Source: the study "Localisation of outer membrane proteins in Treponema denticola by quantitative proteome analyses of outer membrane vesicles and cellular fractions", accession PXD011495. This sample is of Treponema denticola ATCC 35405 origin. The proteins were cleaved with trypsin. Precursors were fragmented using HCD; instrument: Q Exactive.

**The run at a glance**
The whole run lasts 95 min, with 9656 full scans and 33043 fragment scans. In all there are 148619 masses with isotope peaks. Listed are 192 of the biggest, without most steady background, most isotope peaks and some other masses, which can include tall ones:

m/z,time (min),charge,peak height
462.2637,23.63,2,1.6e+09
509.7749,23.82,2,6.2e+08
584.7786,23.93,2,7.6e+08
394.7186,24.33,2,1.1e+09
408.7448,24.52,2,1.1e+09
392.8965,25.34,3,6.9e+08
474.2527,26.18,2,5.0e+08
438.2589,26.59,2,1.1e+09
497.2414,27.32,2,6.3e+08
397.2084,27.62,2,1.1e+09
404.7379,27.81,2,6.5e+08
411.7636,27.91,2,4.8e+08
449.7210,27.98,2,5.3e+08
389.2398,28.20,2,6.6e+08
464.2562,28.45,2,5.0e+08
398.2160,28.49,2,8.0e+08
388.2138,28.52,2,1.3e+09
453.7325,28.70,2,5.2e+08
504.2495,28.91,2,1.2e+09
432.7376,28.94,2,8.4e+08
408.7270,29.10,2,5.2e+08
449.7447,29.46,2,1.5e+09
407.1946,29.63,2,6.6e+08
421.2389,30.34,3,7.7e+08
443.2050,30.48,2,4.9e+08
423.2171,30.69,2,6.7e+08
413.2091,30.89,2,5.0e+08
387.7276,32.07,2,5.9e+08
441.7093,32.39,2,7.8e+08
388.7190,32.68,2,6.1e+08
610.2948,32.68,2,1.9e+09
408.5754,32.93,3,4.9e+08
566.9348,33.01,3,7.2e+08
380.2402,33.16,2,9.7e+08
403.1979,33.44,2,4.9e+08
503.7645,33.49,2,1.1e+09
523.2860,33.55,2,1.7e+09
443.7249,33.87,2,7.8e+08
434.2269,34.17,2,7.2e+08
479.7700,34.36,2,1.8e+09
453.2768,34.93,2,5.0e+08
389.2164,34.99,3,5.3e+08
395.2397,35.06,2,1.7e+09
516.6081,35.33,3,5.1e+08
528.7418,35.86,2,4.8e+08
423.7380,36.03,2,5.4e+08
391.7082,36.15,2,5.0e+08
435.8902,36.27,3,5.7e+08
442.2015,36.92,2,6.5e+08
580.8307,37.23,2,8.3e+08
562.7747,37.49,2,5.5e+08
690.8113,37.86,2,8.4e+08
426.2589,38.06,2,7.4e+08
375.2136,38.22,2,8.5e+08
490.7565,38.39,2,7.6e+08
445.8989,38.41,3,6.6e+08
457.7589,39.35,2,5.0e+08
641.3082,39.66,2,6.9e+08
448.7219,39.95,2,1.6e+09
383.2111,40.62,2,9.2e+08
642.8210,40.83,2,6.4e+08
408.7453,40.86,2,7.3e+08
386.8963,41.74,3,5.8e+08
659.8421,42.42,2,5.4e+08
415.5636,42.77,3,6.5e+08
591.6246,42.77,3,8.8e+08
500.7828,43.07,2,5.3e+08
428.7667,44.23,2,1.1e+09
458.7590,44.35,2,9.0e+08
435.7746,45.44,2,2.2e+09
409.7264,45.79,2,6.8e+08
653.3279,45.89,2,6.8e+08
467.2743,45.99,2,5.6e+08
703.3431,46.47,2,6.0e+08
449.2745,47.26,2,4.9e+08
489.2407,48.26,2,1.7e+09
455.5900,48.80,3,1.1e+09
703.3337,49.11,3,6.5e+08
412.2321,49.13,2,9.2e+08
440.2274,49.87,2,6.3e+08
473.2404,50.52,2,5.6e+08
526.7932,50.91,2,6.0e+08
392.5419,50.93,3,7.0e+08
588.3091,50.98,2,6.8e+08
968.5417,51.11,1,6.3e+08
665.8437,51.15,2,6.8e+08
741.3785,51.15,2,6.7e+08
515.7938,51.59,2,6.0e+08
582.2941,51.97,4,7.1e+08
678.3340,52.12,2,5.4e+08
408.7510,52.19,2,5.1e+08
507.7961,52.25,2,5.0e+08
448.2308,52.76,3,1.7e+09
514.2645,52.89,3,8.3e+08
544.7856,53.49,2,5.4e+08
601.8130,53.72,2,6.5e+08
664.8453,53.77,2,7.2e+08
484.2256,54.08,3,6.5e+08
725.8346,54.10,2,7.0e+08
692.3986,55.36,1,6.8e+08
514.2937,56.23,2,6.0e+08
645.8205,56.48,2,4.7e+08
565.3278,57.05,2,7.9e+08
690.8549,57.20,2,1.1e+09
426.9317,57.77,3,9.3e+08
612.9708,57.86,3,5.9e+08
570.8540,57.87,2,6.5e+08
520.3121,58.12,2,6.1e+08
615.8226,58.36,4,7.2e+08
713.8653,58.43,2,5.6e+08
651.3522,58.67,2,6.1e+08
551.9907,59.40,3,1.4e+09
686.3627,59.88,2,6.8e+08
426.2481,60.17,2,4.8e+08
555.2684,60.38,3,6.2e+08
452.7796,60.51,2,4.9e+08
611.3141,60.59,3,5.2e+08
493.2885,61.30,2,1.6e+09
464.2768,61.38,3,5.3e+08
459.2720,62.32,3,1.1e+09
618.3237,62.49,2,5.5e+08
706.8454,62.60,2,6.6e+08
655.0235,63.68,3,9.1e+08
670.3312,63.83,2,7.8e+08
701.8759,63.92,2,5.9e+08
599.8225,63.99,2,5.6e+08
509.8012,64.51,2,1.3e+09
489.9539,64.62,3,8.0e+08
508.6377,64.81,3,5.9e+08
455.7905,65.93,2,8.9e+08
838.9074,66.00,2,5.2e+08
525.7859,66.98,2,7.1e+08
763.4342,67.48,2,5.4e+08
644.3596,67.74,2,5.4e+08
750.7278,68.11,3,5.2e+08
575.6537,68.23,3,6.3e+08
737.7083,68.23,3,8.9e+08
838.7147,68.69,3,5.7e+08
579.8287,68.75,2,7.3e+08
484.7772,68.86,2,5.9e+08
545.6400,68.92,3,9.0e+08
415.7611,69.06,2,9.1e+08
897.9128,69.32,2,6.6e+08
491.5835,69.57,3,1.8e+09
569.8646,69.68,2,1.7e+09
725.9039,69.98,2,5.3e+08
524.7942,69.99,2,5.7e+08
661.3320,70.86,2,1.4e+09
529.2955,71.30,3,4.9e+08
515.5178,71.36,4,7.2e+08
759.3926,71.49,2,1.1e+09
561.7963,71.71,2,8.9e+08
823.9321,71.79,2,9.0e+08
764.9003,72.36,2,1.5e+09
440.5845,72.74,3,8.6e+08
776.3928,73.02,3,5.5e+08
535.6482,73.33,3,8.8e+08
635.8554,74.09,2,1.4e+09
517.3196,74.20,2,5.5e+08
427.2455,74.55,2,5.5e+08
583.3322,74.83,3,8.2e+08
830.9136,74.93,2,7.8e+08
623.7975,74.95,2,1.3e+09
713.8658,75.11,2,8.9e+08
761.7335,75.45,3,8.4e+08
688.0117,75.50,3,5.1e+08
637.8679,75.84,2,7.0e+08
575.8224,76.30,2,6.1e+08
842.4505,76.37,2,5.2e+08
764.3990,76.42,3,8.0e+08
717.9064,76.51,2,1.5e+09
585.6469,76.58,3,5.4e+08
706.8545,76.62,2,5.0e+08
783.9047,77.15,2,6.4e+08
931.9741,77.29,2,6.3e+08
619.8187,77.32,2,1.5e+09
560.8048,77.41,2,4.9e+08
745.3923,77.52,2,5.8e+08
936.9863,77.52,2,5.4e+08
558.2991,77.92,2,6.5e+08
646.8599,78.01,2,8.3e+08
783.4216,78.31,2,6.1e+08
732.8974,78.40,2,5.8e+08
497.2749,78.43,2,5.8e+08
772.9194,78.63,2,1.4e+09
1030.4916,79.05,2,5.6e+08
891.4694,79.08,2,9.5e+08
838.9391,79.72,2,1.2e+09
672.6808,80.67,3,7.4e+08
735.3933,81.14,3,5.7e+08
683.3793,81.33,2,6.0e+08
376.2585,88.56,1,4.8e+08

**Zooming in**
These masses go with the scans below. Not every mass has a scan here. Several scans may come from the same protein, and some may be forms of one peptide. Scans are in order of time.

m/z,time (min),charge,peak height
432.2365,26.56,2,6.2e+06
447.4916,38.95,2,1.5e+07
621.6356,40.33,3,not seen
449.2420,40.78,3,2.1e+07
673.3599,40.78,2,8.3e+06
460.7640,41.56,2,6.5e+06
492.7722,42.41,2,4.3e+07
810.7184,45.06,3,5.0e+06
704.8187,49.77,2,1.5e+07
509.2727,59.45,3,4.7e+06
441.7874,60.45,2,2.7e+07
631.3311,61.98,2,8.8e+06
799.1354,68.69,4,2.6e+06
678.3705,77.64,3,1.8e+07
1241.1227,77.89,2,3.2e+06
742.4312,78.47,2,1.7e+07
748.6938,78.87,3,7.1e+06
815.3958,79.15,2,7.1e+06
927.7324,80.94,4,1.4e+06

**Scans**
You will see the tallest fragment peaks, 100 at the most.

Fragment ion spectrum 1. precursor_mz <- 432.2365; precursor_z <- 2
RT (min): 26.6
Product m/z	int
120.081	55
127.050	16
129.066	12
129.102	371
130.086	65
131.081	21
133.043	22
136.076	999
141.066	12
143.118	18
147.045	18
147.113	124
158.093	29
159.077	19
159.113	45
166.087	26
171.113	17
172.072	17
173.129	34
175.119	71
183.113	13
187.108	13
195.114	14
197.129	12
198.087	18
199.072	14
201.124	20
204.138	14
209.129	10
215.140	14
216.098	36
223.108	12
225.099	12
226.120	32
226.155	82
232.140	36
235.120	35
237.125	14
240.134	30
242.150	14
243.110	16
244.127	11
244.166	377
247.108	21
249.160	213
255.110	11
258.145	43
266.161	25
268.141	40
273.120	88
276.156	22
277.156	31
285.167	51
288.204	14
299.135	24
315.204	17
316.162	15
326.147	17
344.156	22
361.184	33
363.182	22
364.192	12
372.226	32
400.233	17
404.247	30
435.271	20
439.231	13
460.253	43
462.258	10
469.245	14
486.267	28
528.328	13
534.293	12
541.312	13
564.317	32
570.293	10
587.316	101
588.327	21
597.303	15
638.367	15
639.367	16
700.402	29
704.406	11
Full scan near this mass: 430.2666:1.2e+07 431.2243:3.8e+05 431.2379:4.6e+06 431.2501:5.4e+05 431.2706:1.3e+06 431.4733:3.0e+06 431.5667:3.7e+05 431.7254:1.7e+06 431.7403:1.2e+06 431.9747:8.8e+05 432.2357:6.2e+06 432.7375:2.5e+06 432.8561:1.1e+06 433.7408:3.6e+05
Candidates:
* YLTNGAPK: near certain
Protein: Lipoprotein, putative (TDE_2540, Q73JX3)
Ions assigned:
ion	m/z
y1	147.11
y2	244.17
y3	315.20
y4	372.23
y5	486.27
y6	587.32
y7	700.40
b2	277.16
y1-H2O	129.10
y1-NH3	130.09
y2-H2O	226.16
y5-NH3	469.25
y6-NH3	570.29
a2	249.16
int GA	129.07
int NG	172.07
int LT-H2O	197.13
int TN-H2O	198.09
int LT	215.14
int TN	216.10
int GAP	226.12
int NGA	243.11
int TNG-H2O	255.11
int TNG	273.12
int TNGA	344.16
imm Y	136.08

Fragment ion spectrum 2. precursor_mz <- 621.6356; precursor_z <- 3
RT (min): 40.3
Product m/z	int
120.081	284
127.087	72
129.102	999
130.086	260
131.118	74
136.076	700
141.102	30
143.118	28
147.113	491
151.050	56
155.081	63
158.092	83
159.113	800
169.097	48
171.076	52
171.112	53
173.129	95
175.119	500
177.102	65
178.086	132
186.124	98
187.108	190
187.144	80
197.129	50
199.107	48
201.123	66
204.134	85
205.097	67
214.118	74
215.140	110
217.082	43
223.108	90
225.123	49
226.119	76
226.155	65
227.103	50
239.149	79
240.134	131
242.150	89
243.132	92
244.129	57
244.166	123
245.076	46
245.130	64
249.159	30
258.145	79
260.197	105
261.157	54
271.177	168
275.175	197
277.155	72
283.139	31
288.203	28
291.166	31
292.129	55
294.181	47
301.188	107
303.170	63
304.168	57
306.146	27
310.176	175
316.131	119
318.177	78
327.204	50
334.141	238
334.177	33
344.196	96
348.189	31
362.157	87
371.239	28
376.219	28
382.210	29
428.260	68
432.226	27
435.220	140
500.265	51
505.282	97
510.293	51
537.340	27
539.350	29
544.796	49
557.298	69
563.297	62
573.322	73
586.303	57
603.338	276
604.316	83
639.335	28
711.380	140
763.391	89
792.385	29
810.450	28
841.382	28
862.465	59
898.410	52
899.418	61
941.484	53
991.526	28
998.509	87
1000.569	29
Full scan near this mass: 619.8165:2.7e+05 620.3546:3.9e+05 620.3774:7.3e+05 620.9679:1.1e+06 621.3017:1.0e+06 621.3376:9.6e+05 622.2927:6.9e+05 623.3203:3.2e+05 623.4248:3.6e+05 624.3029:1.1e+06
Candidates:
* SVIQKDEYGSDETVYK picked at isotope +2: very likely
Protein: Lipoprotein, putative (TDE_2540, Q73JX3)
Ions assigned:
ion	m/z
y1	147.11
y2	310.18
y4	510.29
y5	639.34
y8	898.41
b2	187.11
y1-H2O	129.10
y1-NH3	130.09
b2-H2O	169.10
a2	159.11
imm Y	136.08
y8 isotope	899.42

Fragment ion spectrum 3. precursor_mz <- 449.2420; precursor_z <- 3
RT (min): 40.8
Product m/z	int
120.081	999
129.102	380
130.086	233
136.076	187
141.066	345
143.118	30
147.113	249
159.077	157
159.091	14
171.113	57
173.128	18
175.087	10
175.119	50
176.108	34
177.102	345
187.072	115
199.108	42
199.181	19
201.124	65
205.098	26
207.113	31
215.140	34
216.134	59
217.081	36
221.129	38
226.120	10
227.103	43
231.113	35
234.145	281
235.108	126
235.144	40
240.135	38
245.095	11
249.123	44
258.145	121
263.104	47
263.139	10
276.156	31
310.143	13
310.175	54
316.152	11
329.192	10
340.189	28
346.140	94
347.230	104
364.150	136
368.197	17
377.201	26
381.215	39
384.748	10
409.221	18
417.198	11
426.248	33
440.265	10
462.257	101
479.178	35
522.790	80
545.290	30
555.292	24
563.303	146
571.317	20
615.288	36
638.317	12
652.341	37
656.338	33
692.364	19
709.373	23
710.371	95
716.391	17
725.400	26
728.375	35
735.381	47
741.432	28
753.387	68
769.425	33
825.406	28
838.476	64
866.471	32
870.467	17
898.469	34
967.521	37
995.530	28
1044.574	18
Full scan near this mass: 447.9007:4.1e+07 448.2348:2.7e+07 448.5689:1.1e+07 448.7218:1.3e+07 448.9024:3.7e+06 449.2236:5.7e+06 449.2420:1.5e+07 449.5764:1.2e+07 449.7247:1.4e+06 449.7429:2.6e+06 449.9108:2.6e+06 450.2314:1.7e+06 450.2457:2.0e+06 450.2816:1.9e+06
Candidates:
* GFPTARPETLEK: near certain
Protein: Lipoprotein, putative (TDE_2540, Q73JX3)
Ions assigned:
ion	m/z
y1	147.11
y2	276.16
y5 2+	310.18
y6	716.39
y9	1044.57
y9 2+	522.79
y10 2+	571.32
y10 3+	381.22
b2	205.10
y1-H2O	129.10
y1-NH3	130.09
y2-H2O	258.15
b7-H2O	709.37
b7-NH3	710.37
a2	177.10
int PTAR	426.25
int PTARPE	652.34
imm F	120.08

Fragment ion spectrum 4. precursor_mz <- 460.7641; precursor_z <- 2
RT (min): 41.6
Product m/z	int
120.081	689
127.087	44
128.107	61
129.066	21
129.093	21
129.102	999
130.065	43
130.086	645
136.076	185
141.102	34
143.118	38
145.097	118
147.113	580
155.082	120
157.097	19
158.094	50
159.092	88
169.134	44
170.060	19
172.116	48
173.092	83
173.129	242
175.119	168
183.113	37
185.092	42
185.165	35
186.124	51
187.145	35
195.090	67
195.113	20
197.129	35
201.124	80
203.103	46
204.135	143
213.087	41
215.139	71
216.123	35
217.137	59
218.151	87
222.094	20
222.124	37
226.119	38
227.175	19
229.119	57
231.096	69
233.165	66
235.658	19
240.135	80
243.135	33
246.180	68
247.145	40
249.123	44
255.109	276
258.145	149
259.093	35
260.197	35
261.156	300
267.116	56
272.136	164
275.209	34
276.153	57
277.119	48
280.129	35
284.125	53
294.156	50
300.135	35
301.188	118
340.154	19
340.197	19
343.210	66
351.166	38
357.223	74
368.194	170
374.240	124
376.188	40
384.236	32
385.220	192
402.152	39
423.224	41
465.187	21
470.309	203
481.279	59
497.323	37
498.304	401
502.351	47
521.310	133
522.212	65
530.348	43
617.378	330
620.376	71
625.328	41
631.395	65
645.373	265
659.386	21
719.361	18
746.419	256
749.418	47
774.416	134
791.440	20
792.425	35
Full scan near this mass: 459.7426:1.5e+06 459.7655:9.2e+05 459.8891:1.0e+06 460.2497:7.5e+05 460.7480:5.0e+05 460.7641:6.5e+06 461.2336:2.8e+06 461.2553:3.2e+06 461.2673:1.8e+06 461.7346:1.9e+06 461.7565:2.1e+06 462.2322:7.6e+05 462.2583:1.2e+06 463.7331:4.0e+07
Candidates:
* DRLIFEK: very likely
Protein: Lipoprotein, putative (TDE_2540, Q73JX3)
Ions assigned:
ion	m/z
y1	147.11
y2	276.15
y3	423.22
b2	272.14
b3	385.22
b4	498.30
b5	645.37
b6	774.42
y1-H2O	129.10
y1-NH3	130.09
y2-H2O	258.15
b2-NH3	255.11
b3-NH3	368.19
b4-NH3	481.28
a3	357.22
a4	470.31
a5	617.38
a6	746.42
int RLIF	530.35
imm F	120.08

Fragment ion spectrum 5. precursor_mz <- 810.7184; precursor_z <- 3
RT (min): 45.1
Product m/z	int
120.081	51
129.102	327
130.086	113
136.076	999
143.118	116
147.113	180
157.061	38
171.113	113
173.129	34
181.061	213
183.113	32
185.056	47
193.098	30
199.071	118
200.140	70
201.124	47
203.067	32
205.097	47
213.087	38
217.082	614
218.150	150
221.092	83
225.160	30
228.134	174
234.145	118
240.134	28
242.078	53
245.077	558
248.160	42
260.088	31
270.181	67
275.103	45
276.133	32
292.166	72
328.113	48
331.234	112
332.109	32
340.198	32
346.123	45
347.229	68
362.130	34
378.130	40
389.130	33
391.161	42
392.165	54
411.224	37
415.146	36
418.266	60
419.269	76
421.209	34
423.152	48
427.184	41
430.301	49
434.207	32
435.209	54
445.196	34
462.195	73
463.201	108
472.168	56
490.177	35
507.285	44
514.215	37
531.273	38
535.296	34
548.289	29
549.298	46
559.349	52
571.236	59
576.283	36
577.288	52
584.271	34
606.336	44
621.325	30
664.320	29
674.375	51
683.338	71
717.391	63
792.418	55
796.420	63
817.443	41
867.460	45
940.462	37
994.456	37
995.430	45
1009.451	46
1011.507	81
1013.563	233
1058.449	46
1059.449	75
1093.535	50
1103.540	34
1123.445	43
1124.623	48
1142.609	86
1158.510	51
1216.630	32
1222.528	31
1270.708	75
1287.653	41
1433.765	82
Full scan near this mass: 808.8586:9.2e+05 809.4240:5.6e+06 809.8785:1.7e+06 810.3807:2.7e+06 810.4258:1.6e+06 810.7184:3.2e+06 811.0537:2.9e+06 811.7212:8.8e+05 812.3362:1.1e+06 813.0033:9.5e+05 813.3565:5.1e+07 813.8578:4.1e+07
Candidates:
* DEYGSDETVYKEPNKDEVLAK picked at isotope +1: near certain
Protein: Lipoprotein, putative (TDE_2540, Q73JX3)
Ions assigned:
ion	m/z
y1	147.11
y2	218.15
y3	331.23
y4	430.30
y5	559.35
y6	674.38
y9	1013.56
y9 2+	507.29
y10	1142.61
y11	1270.71
y12	1433.77
y12 2+	717.39
y14 2+	817.44
y18 2+	1011.51
b2	245.08
y1-H2O	129.10
y1-NH3	130.09
y2-H2O	200.14
y2-NH3	201.12
a2	217.08
int SD-H2O	185.06
int YG-CO	193.10
int SD	203.07
int YG	221.09
int GSD-H2O	242.08
int GSD	260.09
int YK	292.17
int DET-H2O	328.11
int SDE	332.11
int PNK	340.20
int DET	346.12
int GSDE	389.13
int YKE	421.21
int YGSD	423.15
int DETV	445.20
int PNKDE	584.27
int PNKDEV	683.34
imm Y	136.08

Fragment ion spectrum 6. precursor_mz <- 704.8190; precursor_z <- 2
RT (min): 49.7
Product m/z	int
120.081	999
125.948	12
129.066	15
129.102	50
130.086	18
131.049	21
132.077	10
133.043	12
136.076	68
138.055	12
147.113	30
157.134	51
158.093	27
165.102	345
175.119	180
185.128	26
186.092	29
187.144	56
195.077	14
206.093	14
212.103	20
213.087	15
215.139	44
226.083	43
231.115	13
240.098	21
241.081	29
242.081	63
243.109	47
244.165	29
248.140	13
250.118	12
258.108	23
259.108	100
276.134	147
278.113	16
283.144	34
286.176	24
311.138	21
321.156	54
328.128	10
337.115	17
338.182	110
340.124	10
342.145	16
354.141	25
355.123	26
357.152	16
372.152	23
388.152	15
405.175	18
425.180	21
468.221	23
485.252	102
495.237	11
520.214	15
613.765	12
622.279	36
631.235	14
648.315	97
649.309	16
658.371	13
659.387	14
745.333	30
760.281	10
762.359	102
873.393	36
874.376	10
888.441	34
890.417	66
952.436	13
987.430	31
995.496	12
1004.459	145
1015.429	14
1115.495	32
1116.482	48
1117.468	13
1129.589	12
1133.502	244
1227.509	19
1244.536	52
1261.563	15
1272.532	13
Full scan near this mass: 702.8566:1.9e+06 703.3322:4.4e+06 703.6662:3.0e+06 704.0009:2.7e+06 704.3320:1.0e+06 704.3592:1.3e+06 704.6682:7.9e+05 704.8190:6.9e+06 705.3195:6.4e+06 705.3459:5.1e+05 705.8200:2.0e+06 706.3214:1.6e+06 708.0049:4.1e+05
Candidates:
* FQENQNYFYR: near certain
Protein: Lipoprotein, putative (TDE_2540, Q73JX3)
Ions assigned:
ion	m/z
y1	175.12
y2	338.18
y3	485.25
y4	648.32
y5	762.36
y6	890.42
y7	1004.46
y8	1133.50
y9	1261.56
b2	276.13
b3	405.18
y1-NH3	158.09
y2-NH3	321.16
y3-NH3	468.22
y5-NH3	745.33
y6-NH3	873.39
y7-NH3	987.43
y8-H2O	1115.50
y8-NH3	1116.48
y9-NH3	1244.54
y9-H2O 2+	622.28
b2-NH3	259.11
b3-NH3	388.15
a2	248.14
int QE-H2O	240.10
int NQ	243.11
int NY-CO	250.12
int QE	258.11
int NY	278.11
int YF-CO	283.14
int YF	311.14
int QEN-H2O	354.14
int NQN	357.15
int QEN	372.15
int NYF	425.18
int NQNY	520.21
imm F	120.08
imm Y	136.08

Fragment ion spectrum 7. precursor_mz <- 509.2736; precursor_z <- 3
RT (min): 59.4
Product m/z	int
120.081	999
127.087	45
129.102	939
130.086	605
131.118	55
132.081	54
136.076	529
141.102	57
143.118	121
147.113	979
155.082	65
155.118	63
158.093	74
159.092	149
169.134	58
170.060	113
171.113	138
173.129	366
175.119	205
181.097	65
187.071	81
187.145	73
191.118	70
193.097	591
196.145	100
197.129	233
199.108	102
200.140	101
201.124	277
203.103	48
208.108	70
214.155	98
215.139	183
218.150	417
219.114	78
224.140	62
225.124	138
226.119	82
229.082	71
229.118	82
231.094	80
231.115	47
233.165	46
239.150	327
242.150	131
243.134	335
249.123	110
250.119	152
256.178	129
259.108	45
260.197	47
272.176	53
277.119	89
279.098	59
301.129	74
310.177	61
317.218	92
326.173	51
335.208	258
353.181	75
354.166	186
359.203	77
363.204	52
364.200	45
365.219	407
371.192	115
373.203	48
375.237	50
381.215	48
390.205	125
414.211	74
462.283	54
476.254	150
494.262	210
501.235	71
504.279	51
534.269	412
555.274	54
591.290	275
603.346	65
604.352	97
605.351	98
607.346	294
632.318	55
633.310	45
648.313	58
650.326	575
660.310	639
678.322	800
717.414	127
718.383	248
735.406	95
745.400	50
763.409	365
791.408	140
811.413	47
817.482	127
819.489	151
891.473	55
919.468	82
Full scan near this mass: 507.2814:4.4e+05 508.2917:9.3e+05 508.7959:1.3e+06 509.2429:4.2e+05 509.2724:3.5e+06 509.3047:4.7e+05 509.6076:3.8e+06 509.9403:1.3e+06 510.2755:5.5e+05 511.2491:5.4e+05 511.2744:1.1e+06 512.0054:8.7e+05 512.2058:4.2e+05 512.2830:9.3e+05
Candidates:
* VRYDGSLQLEFAK: near certain
Protein: Lipoprotein, putative (TDE_2540, Q73JX3)
Ions assigned:
ion	m/z
y1	147.11
y2	218.15
y3	365.22
y4	494.26
y5	607.35
y6	735.41
b2	256.18
b4	534.27
b5	591.29
b6	678.32
b7	791.41
b8	919.47
y1-H2O	129.10
y1-NH3	130.09
y2-H2O	200.14
y2-NH3	201.12
y4-H2O	476.25
y6-NH3	718.38
y6-H2O 2+	359.20
b2-NH3	239.15
b2-NH3 2+	120.08
b6-H2O	660.31
a6	650.33
a8	891.47
prec 2+	763.41
int FA-CO	191.12
int LQ-CO	214.16
int LE-CO	215.14
int FA	219.11
int LE-H2O	225.12
int LQ	242.15
int LE	243.13
int EF-CO	249.12
int EF-H2O	259.11
int EF	277.12
int YD	279.10
int QLE-H2O	353.18
int QLE	371.19
int LEF	390.21
imm Y	136.08

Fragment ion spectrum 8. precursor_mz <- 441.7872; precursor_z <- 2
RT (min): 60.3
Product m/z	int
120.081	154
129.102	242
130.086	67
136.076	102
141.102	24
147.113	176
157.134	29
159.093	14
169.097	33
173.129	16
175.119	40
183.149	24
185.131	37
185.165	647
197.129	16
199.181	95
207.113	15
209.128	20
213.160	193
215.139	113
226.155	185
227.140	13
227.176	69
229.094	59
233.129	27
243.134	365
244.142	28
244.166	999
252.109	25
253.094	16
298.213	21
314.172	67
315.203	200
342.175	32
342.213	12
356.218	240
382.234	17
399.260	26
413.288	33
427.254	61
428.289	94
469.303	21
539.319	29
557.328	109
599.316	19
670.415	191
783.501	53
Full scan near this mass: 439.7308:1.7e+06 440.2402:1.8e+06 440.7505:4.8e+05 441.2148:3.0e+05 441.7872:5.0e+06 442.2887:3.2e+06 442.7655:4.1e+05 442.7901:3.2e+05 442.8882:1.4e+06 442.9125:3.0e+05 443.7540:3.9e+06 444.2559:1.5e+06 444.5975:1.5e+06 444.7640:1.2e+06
Candidates:
* VLLELAPK: near certain
Protein: Lipoprotein, putative (TDE_2540, Q73JX3)
Ions assigned:
ion	m/z
y1	147.11
y2	244.17
y3	315.20
y4	428.29
y5	557.33
y6	670.42
y7	783.50
b2	213.16
y1-H2O	129.10
y1-NH3	130.09
y2-H2O	226.16
y2-NH3	227.14
y5-H2O	539.32
a2	185.17
int AP-CO	141.10
int LA-CO	157.13
int AP	169.10
int LA	185.13
int LL-CO	199.18
int LE-CO	215.14
int LL	227.18
int LE	243.13
int ELA	314.17
int LLE	356.22
int LELA	427.25
int LLEL	469.30

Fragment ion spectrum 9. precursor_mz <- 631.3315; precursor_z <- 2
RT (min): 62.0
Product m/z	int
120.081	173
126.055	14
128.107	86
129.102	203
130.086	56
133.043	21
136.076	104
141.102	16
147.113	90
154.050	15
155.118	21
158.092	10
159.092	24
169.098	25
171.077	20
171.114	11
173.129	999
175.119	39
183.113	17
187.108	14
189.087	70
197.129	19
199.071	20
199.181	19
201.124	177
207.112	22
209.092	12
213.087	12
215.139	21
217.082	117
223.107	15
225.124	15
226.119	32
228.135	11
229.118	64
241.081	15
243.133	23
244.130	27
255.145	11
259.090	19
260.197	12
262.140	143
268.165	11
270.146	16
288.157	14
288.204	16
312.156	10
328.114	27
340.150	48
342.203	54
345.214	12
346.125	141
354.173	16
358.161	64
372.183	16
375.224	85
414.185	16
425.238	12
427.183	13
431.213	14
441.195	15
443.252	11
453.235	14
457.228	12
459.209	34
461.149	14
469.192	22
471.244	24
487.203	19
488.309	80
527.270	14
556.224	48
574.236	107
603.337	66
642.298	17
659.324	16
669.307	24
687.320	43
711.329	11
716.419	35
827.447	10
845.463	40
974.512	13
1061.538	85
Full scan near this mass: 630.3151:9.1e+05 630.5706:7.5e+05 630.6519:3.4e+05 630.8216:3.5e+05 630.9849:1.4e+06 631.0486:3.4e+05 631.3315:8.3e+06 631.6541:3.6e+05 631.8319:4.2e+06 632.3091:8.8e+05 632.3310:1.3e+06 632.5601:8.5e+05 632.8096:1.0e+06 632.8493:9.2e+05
Candidates:
* TVSEEIDLIDK: near certain
Protein: Lipoprotein, putative (TDE_2540, Q73JX3)
Ions assigned:
ion	m/z
y1	147.11
y2	262.14
y3	375.22
y4	488.31
y5	603.34
y6	716.42
y7	845.46
y8	974.51
y9	1061.54
b2	201.12
b3	288.16
b6	659.32
y1-H2O	129.10
y1-NH3	130.09
y2-H2O	244.13
y7-H2O	827.45
b2-H2O	183.11
b3-H2O	270.15
a2	173.13
int VS-H2O	169.10
int VS	187.11
int SE-CO	189.09
int SE-H2O	199.07
int EI-CO	215.14
int SE	217.08
int EI-H2O	225.12
int ID	229.12
int EI	243.13
int SEE-H2O	328.11
int EID-H2O	340.15
int IDL	342.20
int SEE	346.13
int EID	358.16
int DLID	457.23
int SEEI	459.21
int EIDL	471.24
int EEID	487.20

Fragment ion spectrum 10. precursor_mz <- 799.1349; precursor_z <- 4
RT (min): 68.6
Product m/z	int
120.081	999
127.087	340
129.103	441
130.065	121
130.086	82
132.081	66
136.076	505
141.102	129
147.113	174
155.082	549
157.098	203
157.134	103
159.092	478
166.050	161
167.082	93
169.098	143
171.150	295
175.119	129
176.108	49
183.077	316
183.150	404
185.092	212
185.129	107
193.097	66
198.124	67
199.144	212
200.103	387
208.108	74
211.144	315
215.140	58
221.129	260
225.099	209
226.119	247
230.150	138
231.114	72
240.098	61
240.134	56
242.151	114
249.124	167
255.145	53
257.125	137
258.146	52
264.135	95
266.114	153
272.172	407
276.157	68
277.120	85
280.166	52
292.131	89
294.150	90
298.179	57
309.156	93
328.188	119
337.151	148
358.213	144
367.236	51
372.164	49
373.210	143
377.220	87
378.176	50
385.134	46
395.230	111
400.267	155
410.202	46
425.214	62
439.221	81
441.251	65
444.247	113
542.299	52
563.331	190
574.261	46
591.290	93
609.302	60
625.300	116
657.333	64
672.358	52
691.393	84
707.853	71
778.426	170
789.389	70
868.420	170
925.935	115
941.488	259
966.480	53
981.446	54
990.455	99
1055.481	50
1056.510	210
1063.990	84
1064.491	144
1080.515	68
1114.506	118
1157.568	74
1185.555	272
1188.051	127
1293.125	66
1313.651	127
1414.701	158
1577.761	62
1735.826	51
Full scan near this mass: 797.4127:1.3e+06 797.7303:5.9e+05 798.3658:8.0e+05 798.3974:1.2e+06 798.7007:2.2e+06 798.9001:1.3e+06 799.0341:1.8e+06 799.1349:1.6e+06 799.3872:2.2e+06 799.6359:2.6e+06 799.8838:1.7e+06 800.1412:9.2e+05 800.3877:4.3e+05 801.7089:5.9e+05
Candidates:
* AQGPAPSPLFTFEDGTYTKEDYSQYKPR: near certain
Protein: Lipoprotein, putative (TDE_2540, Q73JX3)
Ions assigned:
ion	m/z
y1	175.12
y2	272.17
y3	400.27
y4	563.33
y5	691.39
y6	778.43
y7	941.49
y8	1056.51
y9	1185.56
y10	1313.65
y10 2+	657.33
y11	1414.70
y11 2+	707.85
y12	1577.76
y12 2+	789.39
y14	1735.83
y14 2+	868.42
y15 2+	925.94
y16 2+	990.46
y17 2+	1063.99
y18 2+	1114.51
y19 2+	1188.05
y21 2+	1293.13
b2	200.10
b3	257.13
b5	425.21
b7	609.30
y2-NH3	255.15
y16-H2O 2+	981.45
y17-NH3 2+	1055.48
b2-NH3	183.08
b3-NH3	240.10
b4-NH3	337.15
b7-H2O	591.29
int GP-CO	127.09
int PA-CO	141.10
int GP	155.08
int PS-CO	157.10
int PS-H2O	167.08
int PA	169.10
int PL-CO	183.15
int PS	185.09
int PL	211.14
int FT-CO	221.13
int GPA	226.12
int TK	230.15
int FT-H2O	231.11
int KE-H2O	240.13
int FT	249.12
int KE	258.15
int QY-CO	264.14
int FE	277.12
int SPL-H2O	280.17
int QY	292.13
int SPL	298.18
int PLF	358.21
int PSPL	395.23
int PSPLF	542.30
imm F	120.08
imm Y	136.08
y17 2+ isotope	1064.49

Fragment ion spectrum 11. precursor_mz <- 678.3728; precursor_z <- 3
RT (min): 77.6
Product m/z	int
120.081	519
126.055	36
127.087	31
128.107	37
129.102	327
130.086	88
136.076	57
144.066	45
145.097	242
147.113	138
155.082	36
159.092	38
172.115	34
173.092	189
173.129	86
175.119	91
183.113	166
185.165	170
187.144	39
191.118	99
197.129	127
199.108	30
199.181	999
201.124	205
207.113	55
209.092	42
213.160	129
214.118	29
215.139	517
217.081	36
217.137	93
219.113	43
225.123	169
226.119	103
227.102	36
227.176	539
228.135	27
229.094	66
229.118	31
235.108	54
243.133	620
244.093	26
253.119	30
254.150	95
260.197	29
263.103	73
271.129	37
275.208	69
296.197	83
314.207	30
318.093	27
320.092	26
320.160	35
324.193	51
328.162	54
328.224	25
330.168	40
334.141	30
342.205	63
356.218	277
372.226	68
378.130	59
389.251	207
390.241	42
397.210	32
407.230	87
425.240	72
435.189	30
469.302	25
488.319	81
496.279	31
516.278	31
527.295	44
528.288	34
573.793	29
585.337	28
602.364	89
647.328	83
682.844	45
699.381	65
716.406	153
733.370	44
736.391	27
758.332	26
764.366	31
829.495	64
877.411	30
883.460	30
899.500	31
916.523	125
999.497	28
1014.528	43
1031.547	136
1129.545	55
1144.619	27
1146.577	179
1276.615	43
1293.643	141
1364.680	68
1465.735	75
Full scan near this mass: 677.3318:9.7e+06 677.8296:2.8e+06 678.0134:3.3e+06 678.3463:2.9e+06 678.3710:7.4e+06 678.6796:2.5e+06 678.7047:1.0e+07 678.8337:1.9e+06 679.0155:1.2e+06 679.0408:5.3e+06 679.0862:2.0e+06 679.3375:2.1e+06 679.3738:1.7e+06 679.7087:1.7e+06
Candidates:
* LLELVTAFDDSLNNVNKK: near certain
Protein: Lipoprotein, putative (TDE_2540, Q73JX3)
Ions assigned:
ion	m/z
y1	147.11
y2	275.21
y3	389.25
y4	488.32
y5	602.36
y6	716.41
y7	829.50
y8	916.52
y9	1031.55
y9 2+	516.28
y10	1146.58
y10 2+	573.79
y11	1293.64
y11 2+	647.33
y12	1364.68
y12 2+	682.84
y13	1465.74
y13 2+	733.37
b2	227.18
b3	356.22
b4	469.30
y1-H2O	129.10
y1-NH3	130.09
y3-NH3	372.23
y5-NH3	585.34
y6-NH3	699.38
y8-NH3	899.50
y9-NH3	1014.53
y10-NH3	1129.55
y11-NH3	1276.62
a2	199.18
a3	328.22
int TA-CO	145.10
int TA-H2O	155.08
int TA	173.09
int VT-CO	173.13
int VT-H2O	183.11
int LV-CO	185.17
int AF-CO	191.12
int VT	201.12
int LV	213.16
int NV	214.12
int LE-CO	215.14
int AF	219.11
int LE-H2O	225.12
int LN	228.14
int NN	229.09
int FD-CO	235.11
int LE	243.13
int FD	263.10
int LVT-H2O	296.20
int LVT	314.21
int DDS	318.09
int TAF	320.16
int ELV-H2O	324.19
int NNV	328.16
int AFD	334.14
int ELV	342.21
int FDD	378.13
int TAFD	435.19
imm F	120.08

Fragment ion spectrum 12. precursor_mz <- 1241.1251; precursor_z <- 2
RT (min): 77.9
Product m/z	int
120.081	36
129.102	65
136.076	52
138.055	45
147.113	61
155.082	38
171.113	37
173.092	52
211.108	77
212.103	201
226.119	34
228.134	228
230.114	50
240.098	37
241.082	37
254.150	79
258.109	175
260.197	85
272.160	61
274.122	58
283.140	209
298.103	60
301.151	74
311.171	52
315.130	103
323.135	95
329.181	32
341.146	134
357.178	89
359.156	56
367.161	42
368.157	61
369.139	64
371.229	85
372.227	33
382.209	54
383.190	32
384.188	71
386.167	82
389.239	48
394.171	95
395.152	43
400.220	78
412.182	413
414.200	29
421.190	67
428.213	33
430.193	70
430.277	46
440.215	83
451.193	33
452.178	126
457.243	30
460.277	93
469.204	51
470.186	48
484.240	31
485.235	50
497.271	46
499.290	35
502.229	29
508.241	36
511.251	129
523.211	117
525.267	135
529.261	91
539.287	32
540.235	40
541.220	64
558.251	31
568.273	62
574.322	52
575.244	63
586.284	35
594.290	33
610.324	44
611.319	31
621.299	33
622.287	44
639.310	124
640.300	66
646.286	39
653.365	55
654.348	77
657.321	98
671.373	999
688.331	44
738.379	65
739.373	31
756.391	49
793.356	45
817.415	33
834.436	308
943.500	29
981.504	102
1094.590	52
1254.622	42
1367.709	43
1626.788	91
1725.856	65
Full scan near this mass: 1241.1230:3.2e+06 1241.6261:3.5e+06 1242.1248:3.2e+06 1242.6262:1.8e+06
Candidates:
* VQEGATAVVGSDLC(+57.02)LFYPNAELK: near certain
Protein: Lipoprotein, putative (TDE_2540, Q73JX3)
Ions assigned:
ion	m/z
y1	147.11
y2	260.20
y3	389.24
y4	460.28
y5	574.32
y6	671.37
y7	834.44
y8	981.50
y9	1094.59
y10	1254.62
y11	1367.71
y14	1626.79
y15	1725.86
b2	228.13
b3	357.18
b4	414.20
b5	485.24
b6	586.28
b7	657.32
b8	756.39
y1-H2O	129.10
y3-H2O	371.23
y6-H2O	653.37
y6-NH3	654.35
y7-NH3	817.42
b2-NH3	211.11
b6-H2O	568.27
b7-H2O	639.31
b7-NH3	640.30
b8-H2O	738.38
a3	329.18
a5	457.24
int AT-H2O	155.08
int AV	171.11
int AT	173.09
int PN	212.10
int GAT	230.11
int QE-H2O	240.10
int TAV-H2O	254.15
int QE	258.11
int TAV	272.16
int LC(+57.02)	274.12
int PNA	283.14
int GATA	301.15
int QEG	315.13
int EGAT	359.16
int QEGA	386.17
int PNAE	412.18
int C(+57.02)LF	421.19
int NAEL	428.21
int PNAEL	525.27
imm F	120.08
imm Y	136.08

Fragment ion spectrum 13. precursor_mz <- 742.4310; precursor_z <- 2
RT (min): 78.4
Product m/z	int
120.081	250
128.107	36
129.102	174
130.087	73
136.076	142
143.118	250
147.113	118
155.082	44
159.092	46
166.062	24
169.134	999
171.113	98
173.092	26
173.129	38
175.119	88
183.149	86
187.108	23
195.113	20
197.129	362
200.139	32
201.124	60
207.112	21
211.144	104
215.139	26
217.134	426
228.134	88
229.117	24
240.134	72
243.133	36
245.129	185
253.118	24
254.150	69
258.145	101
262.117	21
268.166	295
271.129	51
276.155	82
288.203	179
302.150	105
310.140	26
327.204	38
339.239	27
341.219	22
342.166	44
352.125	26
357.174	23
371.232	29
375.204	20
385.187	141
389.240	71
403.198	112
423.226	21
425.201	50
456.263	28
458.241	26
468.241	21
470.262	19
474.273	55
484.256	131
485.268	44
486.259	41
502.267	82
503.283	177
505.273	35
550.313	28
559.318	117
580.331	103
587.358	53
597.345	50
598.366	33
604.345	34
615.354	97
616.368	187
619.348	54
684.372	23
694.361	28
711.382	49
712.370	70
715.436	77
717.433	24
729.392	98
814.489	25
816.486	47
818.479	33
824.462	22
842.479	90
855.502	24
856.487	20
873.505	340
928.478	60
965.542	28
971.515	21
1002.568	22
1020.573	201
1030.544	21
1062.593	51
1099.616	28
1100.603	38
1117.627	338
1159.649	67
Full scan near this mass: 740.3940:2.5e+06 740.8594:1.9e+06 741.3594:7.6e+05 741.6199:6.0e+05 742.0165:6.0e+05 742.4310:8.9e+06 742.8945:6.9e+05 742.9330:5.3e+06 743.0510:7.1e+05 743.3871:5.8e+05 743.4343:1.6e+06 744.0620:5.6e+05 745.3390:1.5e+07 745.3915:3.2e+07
Candidates:
* GIPVPFGTVLNIEK: near certain
Protein: Lipoprotein, putative (TDE_2540, Q73JX3)
Ions assigned:
ion	m/z
y1	147.11
y2	276.16
y3	389.24
y4	503.28
y5	616.37
y6	715.44
y7	816.49
y8	873.51
y9	1020.57
y10	1117.63
y10 2+	559.32
b2	171.11
b3	268.17
y1-H2O	129.10
y1-NH3	130.09
y2-H2O	258.15
y3-H2O	371.23
y4-H2O	485.27
y4-NH3	486.26
y8-H2O	855.50
y8-NH3	856.49
y9-H2O	1002.57
y10-H2O	1099.62
y10-NH3	1100.60
y10-H2O 2+	550.31
a2	143.12
int PFG	302.15
int VLN	327.20
int LNI	341.22
int NIE	357.17
int PFGT	403.20
int LNIE	470.26
int PFGTV	502.27
int PFGTVL	615.35
imm F	120.08

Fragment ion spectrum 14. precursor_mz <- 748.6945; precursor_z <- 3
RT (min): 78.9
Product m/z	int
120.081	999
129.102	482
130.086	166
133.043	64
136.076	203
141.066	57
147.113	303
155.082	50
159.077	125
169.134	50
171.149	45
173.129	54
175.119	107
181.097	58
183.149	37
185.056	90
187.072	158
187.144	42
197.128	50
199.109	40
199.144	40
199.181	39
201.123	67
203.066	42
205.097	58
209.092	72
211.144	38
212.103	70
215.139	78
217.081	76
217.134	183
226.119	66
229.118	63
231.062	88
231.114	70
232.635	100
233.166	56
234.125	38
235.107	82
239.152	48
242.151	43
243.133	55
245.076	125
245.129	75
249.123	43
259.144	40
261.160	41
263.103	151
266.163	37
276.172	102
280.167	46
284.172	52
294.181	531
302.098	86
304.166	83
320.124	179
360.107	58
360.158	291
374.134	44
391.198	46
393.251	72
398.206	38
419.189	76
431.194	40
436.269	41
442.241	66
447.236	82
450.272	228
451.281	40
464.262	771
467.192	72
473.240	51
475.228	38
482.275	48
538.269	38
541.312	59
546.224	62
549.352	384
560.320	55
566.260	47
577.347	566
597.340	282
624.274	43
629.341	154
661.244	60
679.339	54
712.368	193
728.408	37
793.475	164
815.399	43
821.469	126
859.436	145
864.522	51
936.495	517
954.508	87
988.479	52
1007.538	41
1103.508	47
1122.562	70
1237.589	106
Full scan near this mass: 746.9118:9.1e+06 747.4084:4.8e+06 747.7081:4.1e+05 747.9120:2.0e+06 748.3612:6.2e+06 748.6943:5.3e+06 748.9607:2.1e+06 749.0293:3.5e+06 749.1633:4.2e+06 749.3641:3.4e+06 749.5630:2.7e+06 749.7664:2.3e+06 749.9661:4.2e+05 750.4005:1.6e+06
Candidates:
* EPVRLPFDADDEFDFGVFK picked at isotope +1: near certain
Protein: Lipoprotein, putative (TDE_2540, Q73JX3)
Ions assigned:
ion	m/z
y1	147.11
y2	294.18
y3	393.25
y3 2+	197.13
y4	450.27
y5	597.34
y6	712.37
y7	859.44
y8	988.48
y9	1103.51
b4	482.28
b8	954.51
y1-H2O	129.10
y1-NH3	130.09
y2-H2O	276.17
b2-H2O	209.09
b4-H2O	464.26
b4-H2O 2+	232.64
b5-H2O	577.35
b7-H2O	821.47
b8-H2O	936.50
b9-H2O	1007.54
b10-H2O	1122.56
b11-H2O	1237.59
a2	199.11
int DA-CO	159.08
int LP-CO	183.15
int DA	187.07
int DD-CO	203.07
int FG	205.10
int LP	211.14
int DE-CO	217.08
int PF-CO	217.13
int DD	231.06
int FD-CO	235.11
int DE	245.08
int PF	245.13
int FD	263.10
int DAD	302.10
int FGV	304.17
int DFG	320.12
int DDE	360.11
int PFD	360.16
int PFDA	431.19
int FDFG	467.19
int LPFD	473.24
int PFDAD	546.22
int PFDADD	661.24
imm F	120.08

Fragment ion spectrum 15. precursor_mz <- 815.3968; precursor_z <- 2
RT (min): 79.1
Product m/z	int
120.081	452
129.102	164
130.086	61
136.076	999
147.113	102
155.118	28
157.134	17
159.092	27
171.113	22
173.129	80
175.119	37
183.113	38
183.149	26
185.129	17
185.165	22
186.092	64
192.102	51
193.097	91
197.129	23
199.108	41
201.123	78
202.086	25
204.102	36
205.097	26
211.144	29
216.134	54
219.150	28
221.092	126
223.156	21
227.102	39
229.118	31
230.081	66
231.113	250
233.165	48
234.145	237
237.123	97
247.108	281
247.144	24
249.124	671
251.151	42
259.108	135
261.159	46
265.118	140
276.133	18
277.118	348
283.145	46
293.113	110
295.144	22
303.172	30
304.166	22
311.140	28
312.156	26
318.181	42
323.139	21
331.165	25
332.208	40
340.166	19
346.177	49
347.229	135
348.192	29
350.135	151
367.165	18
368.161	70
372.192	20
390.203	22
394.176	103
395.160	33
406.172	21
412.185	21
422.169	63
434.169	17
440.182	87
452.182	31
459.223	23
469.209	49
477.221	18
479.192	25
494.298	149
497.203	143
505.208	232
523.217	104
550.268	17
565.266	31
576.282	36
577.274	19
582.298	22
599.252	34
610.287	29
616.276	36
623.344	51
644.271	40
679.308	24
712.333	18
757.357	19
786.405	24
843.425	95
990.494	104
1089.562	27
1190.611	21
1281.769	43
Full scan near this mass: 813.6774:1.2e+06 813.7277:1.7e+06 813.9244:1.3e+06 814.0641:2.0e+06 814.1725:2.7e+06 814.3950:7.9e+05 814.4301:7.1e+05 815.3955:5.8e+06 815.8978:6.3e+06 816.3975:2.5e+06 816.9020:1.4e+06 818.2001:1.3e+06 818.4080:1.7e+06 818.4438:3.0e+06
Candidates:
* EFYTVFGYEFLSK: near certain
Protein: Lipoprotein, putative (TDE_2540, Q73JX3)
Ions assigned:
ion	m/z
y1	147.11
y2	234.15
y3	347.23
y4	494.30
y5	623.34
y6	786.41
y7	843.43
y8	990.49
y9	1089.56
y10	1190.61
b2	277.12
b3	440.18
y1-H2O	129.10
y1-NH3	130.09
y2-H2O	216.13
b2-H2O	259.11
b3-H2O	422.17
b4-H2O	523.22
a2	249.12
a3	412.19
int TV-CO	173.13
int TV-H2O	183.11
int GY-CO	193.10
int TV	201.12
int FG	205.10
int VF-CO	219.15
int GY	221.09
int FL-CO	233.17
int YT-CO	237.12
int YT-H2O	247.11
int VF	247.14
int FL	261.16
int YT	265.12
int FY-CO	283.15
int YE	293.11
int VFG	304.17
int FY	311.14
int TVF	348.19
int GYE	350.14
int FGY	368.16
int EFL-H2O	372.19
int EFL	390.20
int FGYE	497.20
imm F	120.08
imm Y	136.08

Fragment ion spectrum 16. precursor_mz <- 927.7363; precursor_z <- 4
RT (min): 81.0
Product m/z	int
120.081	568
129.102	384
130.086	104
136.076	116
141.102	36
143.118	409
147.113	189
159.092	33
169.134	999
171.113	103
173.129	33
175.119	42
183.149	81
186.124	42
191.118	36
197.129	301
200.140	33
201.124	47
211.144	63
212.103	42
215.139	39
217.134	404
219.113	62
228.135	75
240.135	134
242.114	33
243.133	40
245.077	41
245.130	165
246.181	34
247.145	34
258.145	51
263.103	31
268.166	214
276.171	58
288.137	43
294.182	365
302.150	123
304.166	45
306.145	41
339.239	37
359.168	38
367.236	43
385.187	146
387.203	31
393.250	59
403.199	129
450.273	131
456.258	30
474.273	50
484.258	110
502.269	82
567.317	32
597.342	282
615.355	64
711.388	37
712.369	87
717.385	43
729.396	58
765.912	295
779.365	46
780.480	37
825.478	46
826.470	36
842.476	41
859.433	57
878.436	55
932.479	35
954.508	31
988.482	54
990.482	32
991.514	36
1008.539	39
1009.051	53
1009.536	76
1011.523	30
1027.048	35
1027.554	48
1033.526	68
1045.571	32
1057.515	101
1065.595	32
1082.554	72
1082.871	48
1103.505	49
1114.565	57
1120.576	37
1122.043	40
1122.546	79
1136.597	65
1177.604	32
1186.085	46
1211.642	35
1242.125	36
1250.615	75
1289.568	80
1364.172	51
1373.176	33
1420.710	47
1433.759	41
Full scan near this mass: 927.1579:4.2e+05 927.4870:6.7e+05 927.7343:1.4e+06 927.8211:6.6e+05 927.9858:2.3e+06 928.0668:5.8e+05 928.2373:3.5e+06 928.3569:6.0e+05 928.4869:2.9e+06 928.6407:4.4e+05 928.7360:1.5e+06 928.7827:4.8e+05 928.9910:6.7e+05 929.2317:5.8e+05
Compared with scan 13, the neutral mass is about 2224.07 Da heavier. The peaks in common include that scan's b2, b3 and y1.
Candidates:
* GIPVPFGTVLNIEKEPVRLPFDADDEFDFGVFK: near certain
Protein: Lipoprotein, putative (TDE_2540, Q73JX3)
Ions assigned:
ion	m/z
y1	147.11
y2	294.18
y3	393.25
y3 2+	197.13
y4	450.27
y5	597.34
y6	712.37
y7	859.43
y8	988.48
y9	1103.51
y11	1289.57
y18 2+	1057.52
y19 2+	1122.04
y20 2+	1186.09
y21 2+	1250.62
y23 2+	1364.17
y24 2+	1420.71
y29 3+	1114.57
b2	171.11
b3	268.17
b4	367.24
y1-H2O	129.10
y1-NH3	130.09
y2-H2O	276.17
a2	143.12
a4	339.24
int GTV-H2O	240.14
int GTV	258.15
int FGT-H2O	288.14
int PFG	302.15
int FGV	304.17
int FGT	306.15
int PFGT	403.20
int PFGTV	502.27
int PFGTVL	615.36
imm F	120.08
y19 2+ isotope	1122.55

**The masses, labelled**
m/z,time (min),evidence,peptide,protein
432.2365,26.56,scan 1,YLTNGAPK,"Lipoprotein, putative (Q73JX3)"
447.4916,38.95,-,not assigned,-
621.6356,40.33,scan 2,SVIQKDEYGSDETVYK picked at isotope +2,"Lipoprotein, putative (Q73JX3)"
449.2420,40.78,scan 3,GFPTARPETLEK,"Lipoprotein, putative (Q73JX3)"
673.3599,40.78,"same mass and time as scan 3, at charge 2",GFPTARPETLEK,"Lipoprotein, putative (Q73JX3)"
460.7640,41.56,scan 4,DRLIFEK,"Lipoprotein, putative (Q73JX3)"
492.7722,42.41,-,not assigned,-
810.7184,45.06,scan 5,DEYGSDETVYKEPNKDEVLAK picked at isotope +1,"Lipoprotein, putative (Q73JX3)"
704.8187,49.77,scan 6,FQENQNYFYR,"Lipoprotein, putative (Q73JX3)"
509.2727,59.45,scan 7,VRYDGSLQLEFAK,"Lipoprotein, putative (Q73JX3)"
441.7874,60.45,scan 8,VLLELAPK,"Lipoprotein, putative (Q73JX3)"
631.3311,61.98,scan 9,TVSEEIDLIDK,"Lipoprotein, putative (Q73JX3)"
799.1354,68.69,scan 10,AQGPAPSPLFTFEDGTYTKEDYSQYKPR,"Lipoprotein, putative (Q73JX3)"
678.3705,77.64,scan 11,LLELVTAFDDSLNNVNKK,"Lipoprotein, putative (Q73JX3)"
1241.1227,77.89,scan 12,VQEGATAVVGSDLC(+57.02)LFYPNAELK,"Lipoprotein, putative (Q73JX3)"
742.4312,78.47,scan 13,GIPVPFGTVLNIEK,"Lipoprotein, putative (Q73JX3)"
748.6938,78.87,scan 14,EPVRLPFDADDEFDFGVFK picked at isotope +1,"Lipoprotein, putative (Q73JX3)"
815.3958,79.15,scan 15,EFYTVFGYEFLSK,"Lipoprotein, putative (Q73JX3)"
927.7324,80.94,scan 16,GIPVPFGTVLNIEKEPVRLPFDADDEFDFGVFK,"Lipoprotein, putative (Q73JX3)"

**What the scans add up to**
- Scans 1, 2, 3, 4, 5, 6, 7, 8, 9, 10, 11, 12, 13, 14, 15 and 16: 16 peptides of Lipoprotein, putative (TDE_2540, Q73JX3). These scans cover residues 64-76, 102-124, 135-177, 209-229, 238-244, 322-351, 361-394 and 398-436 of its 928 residues.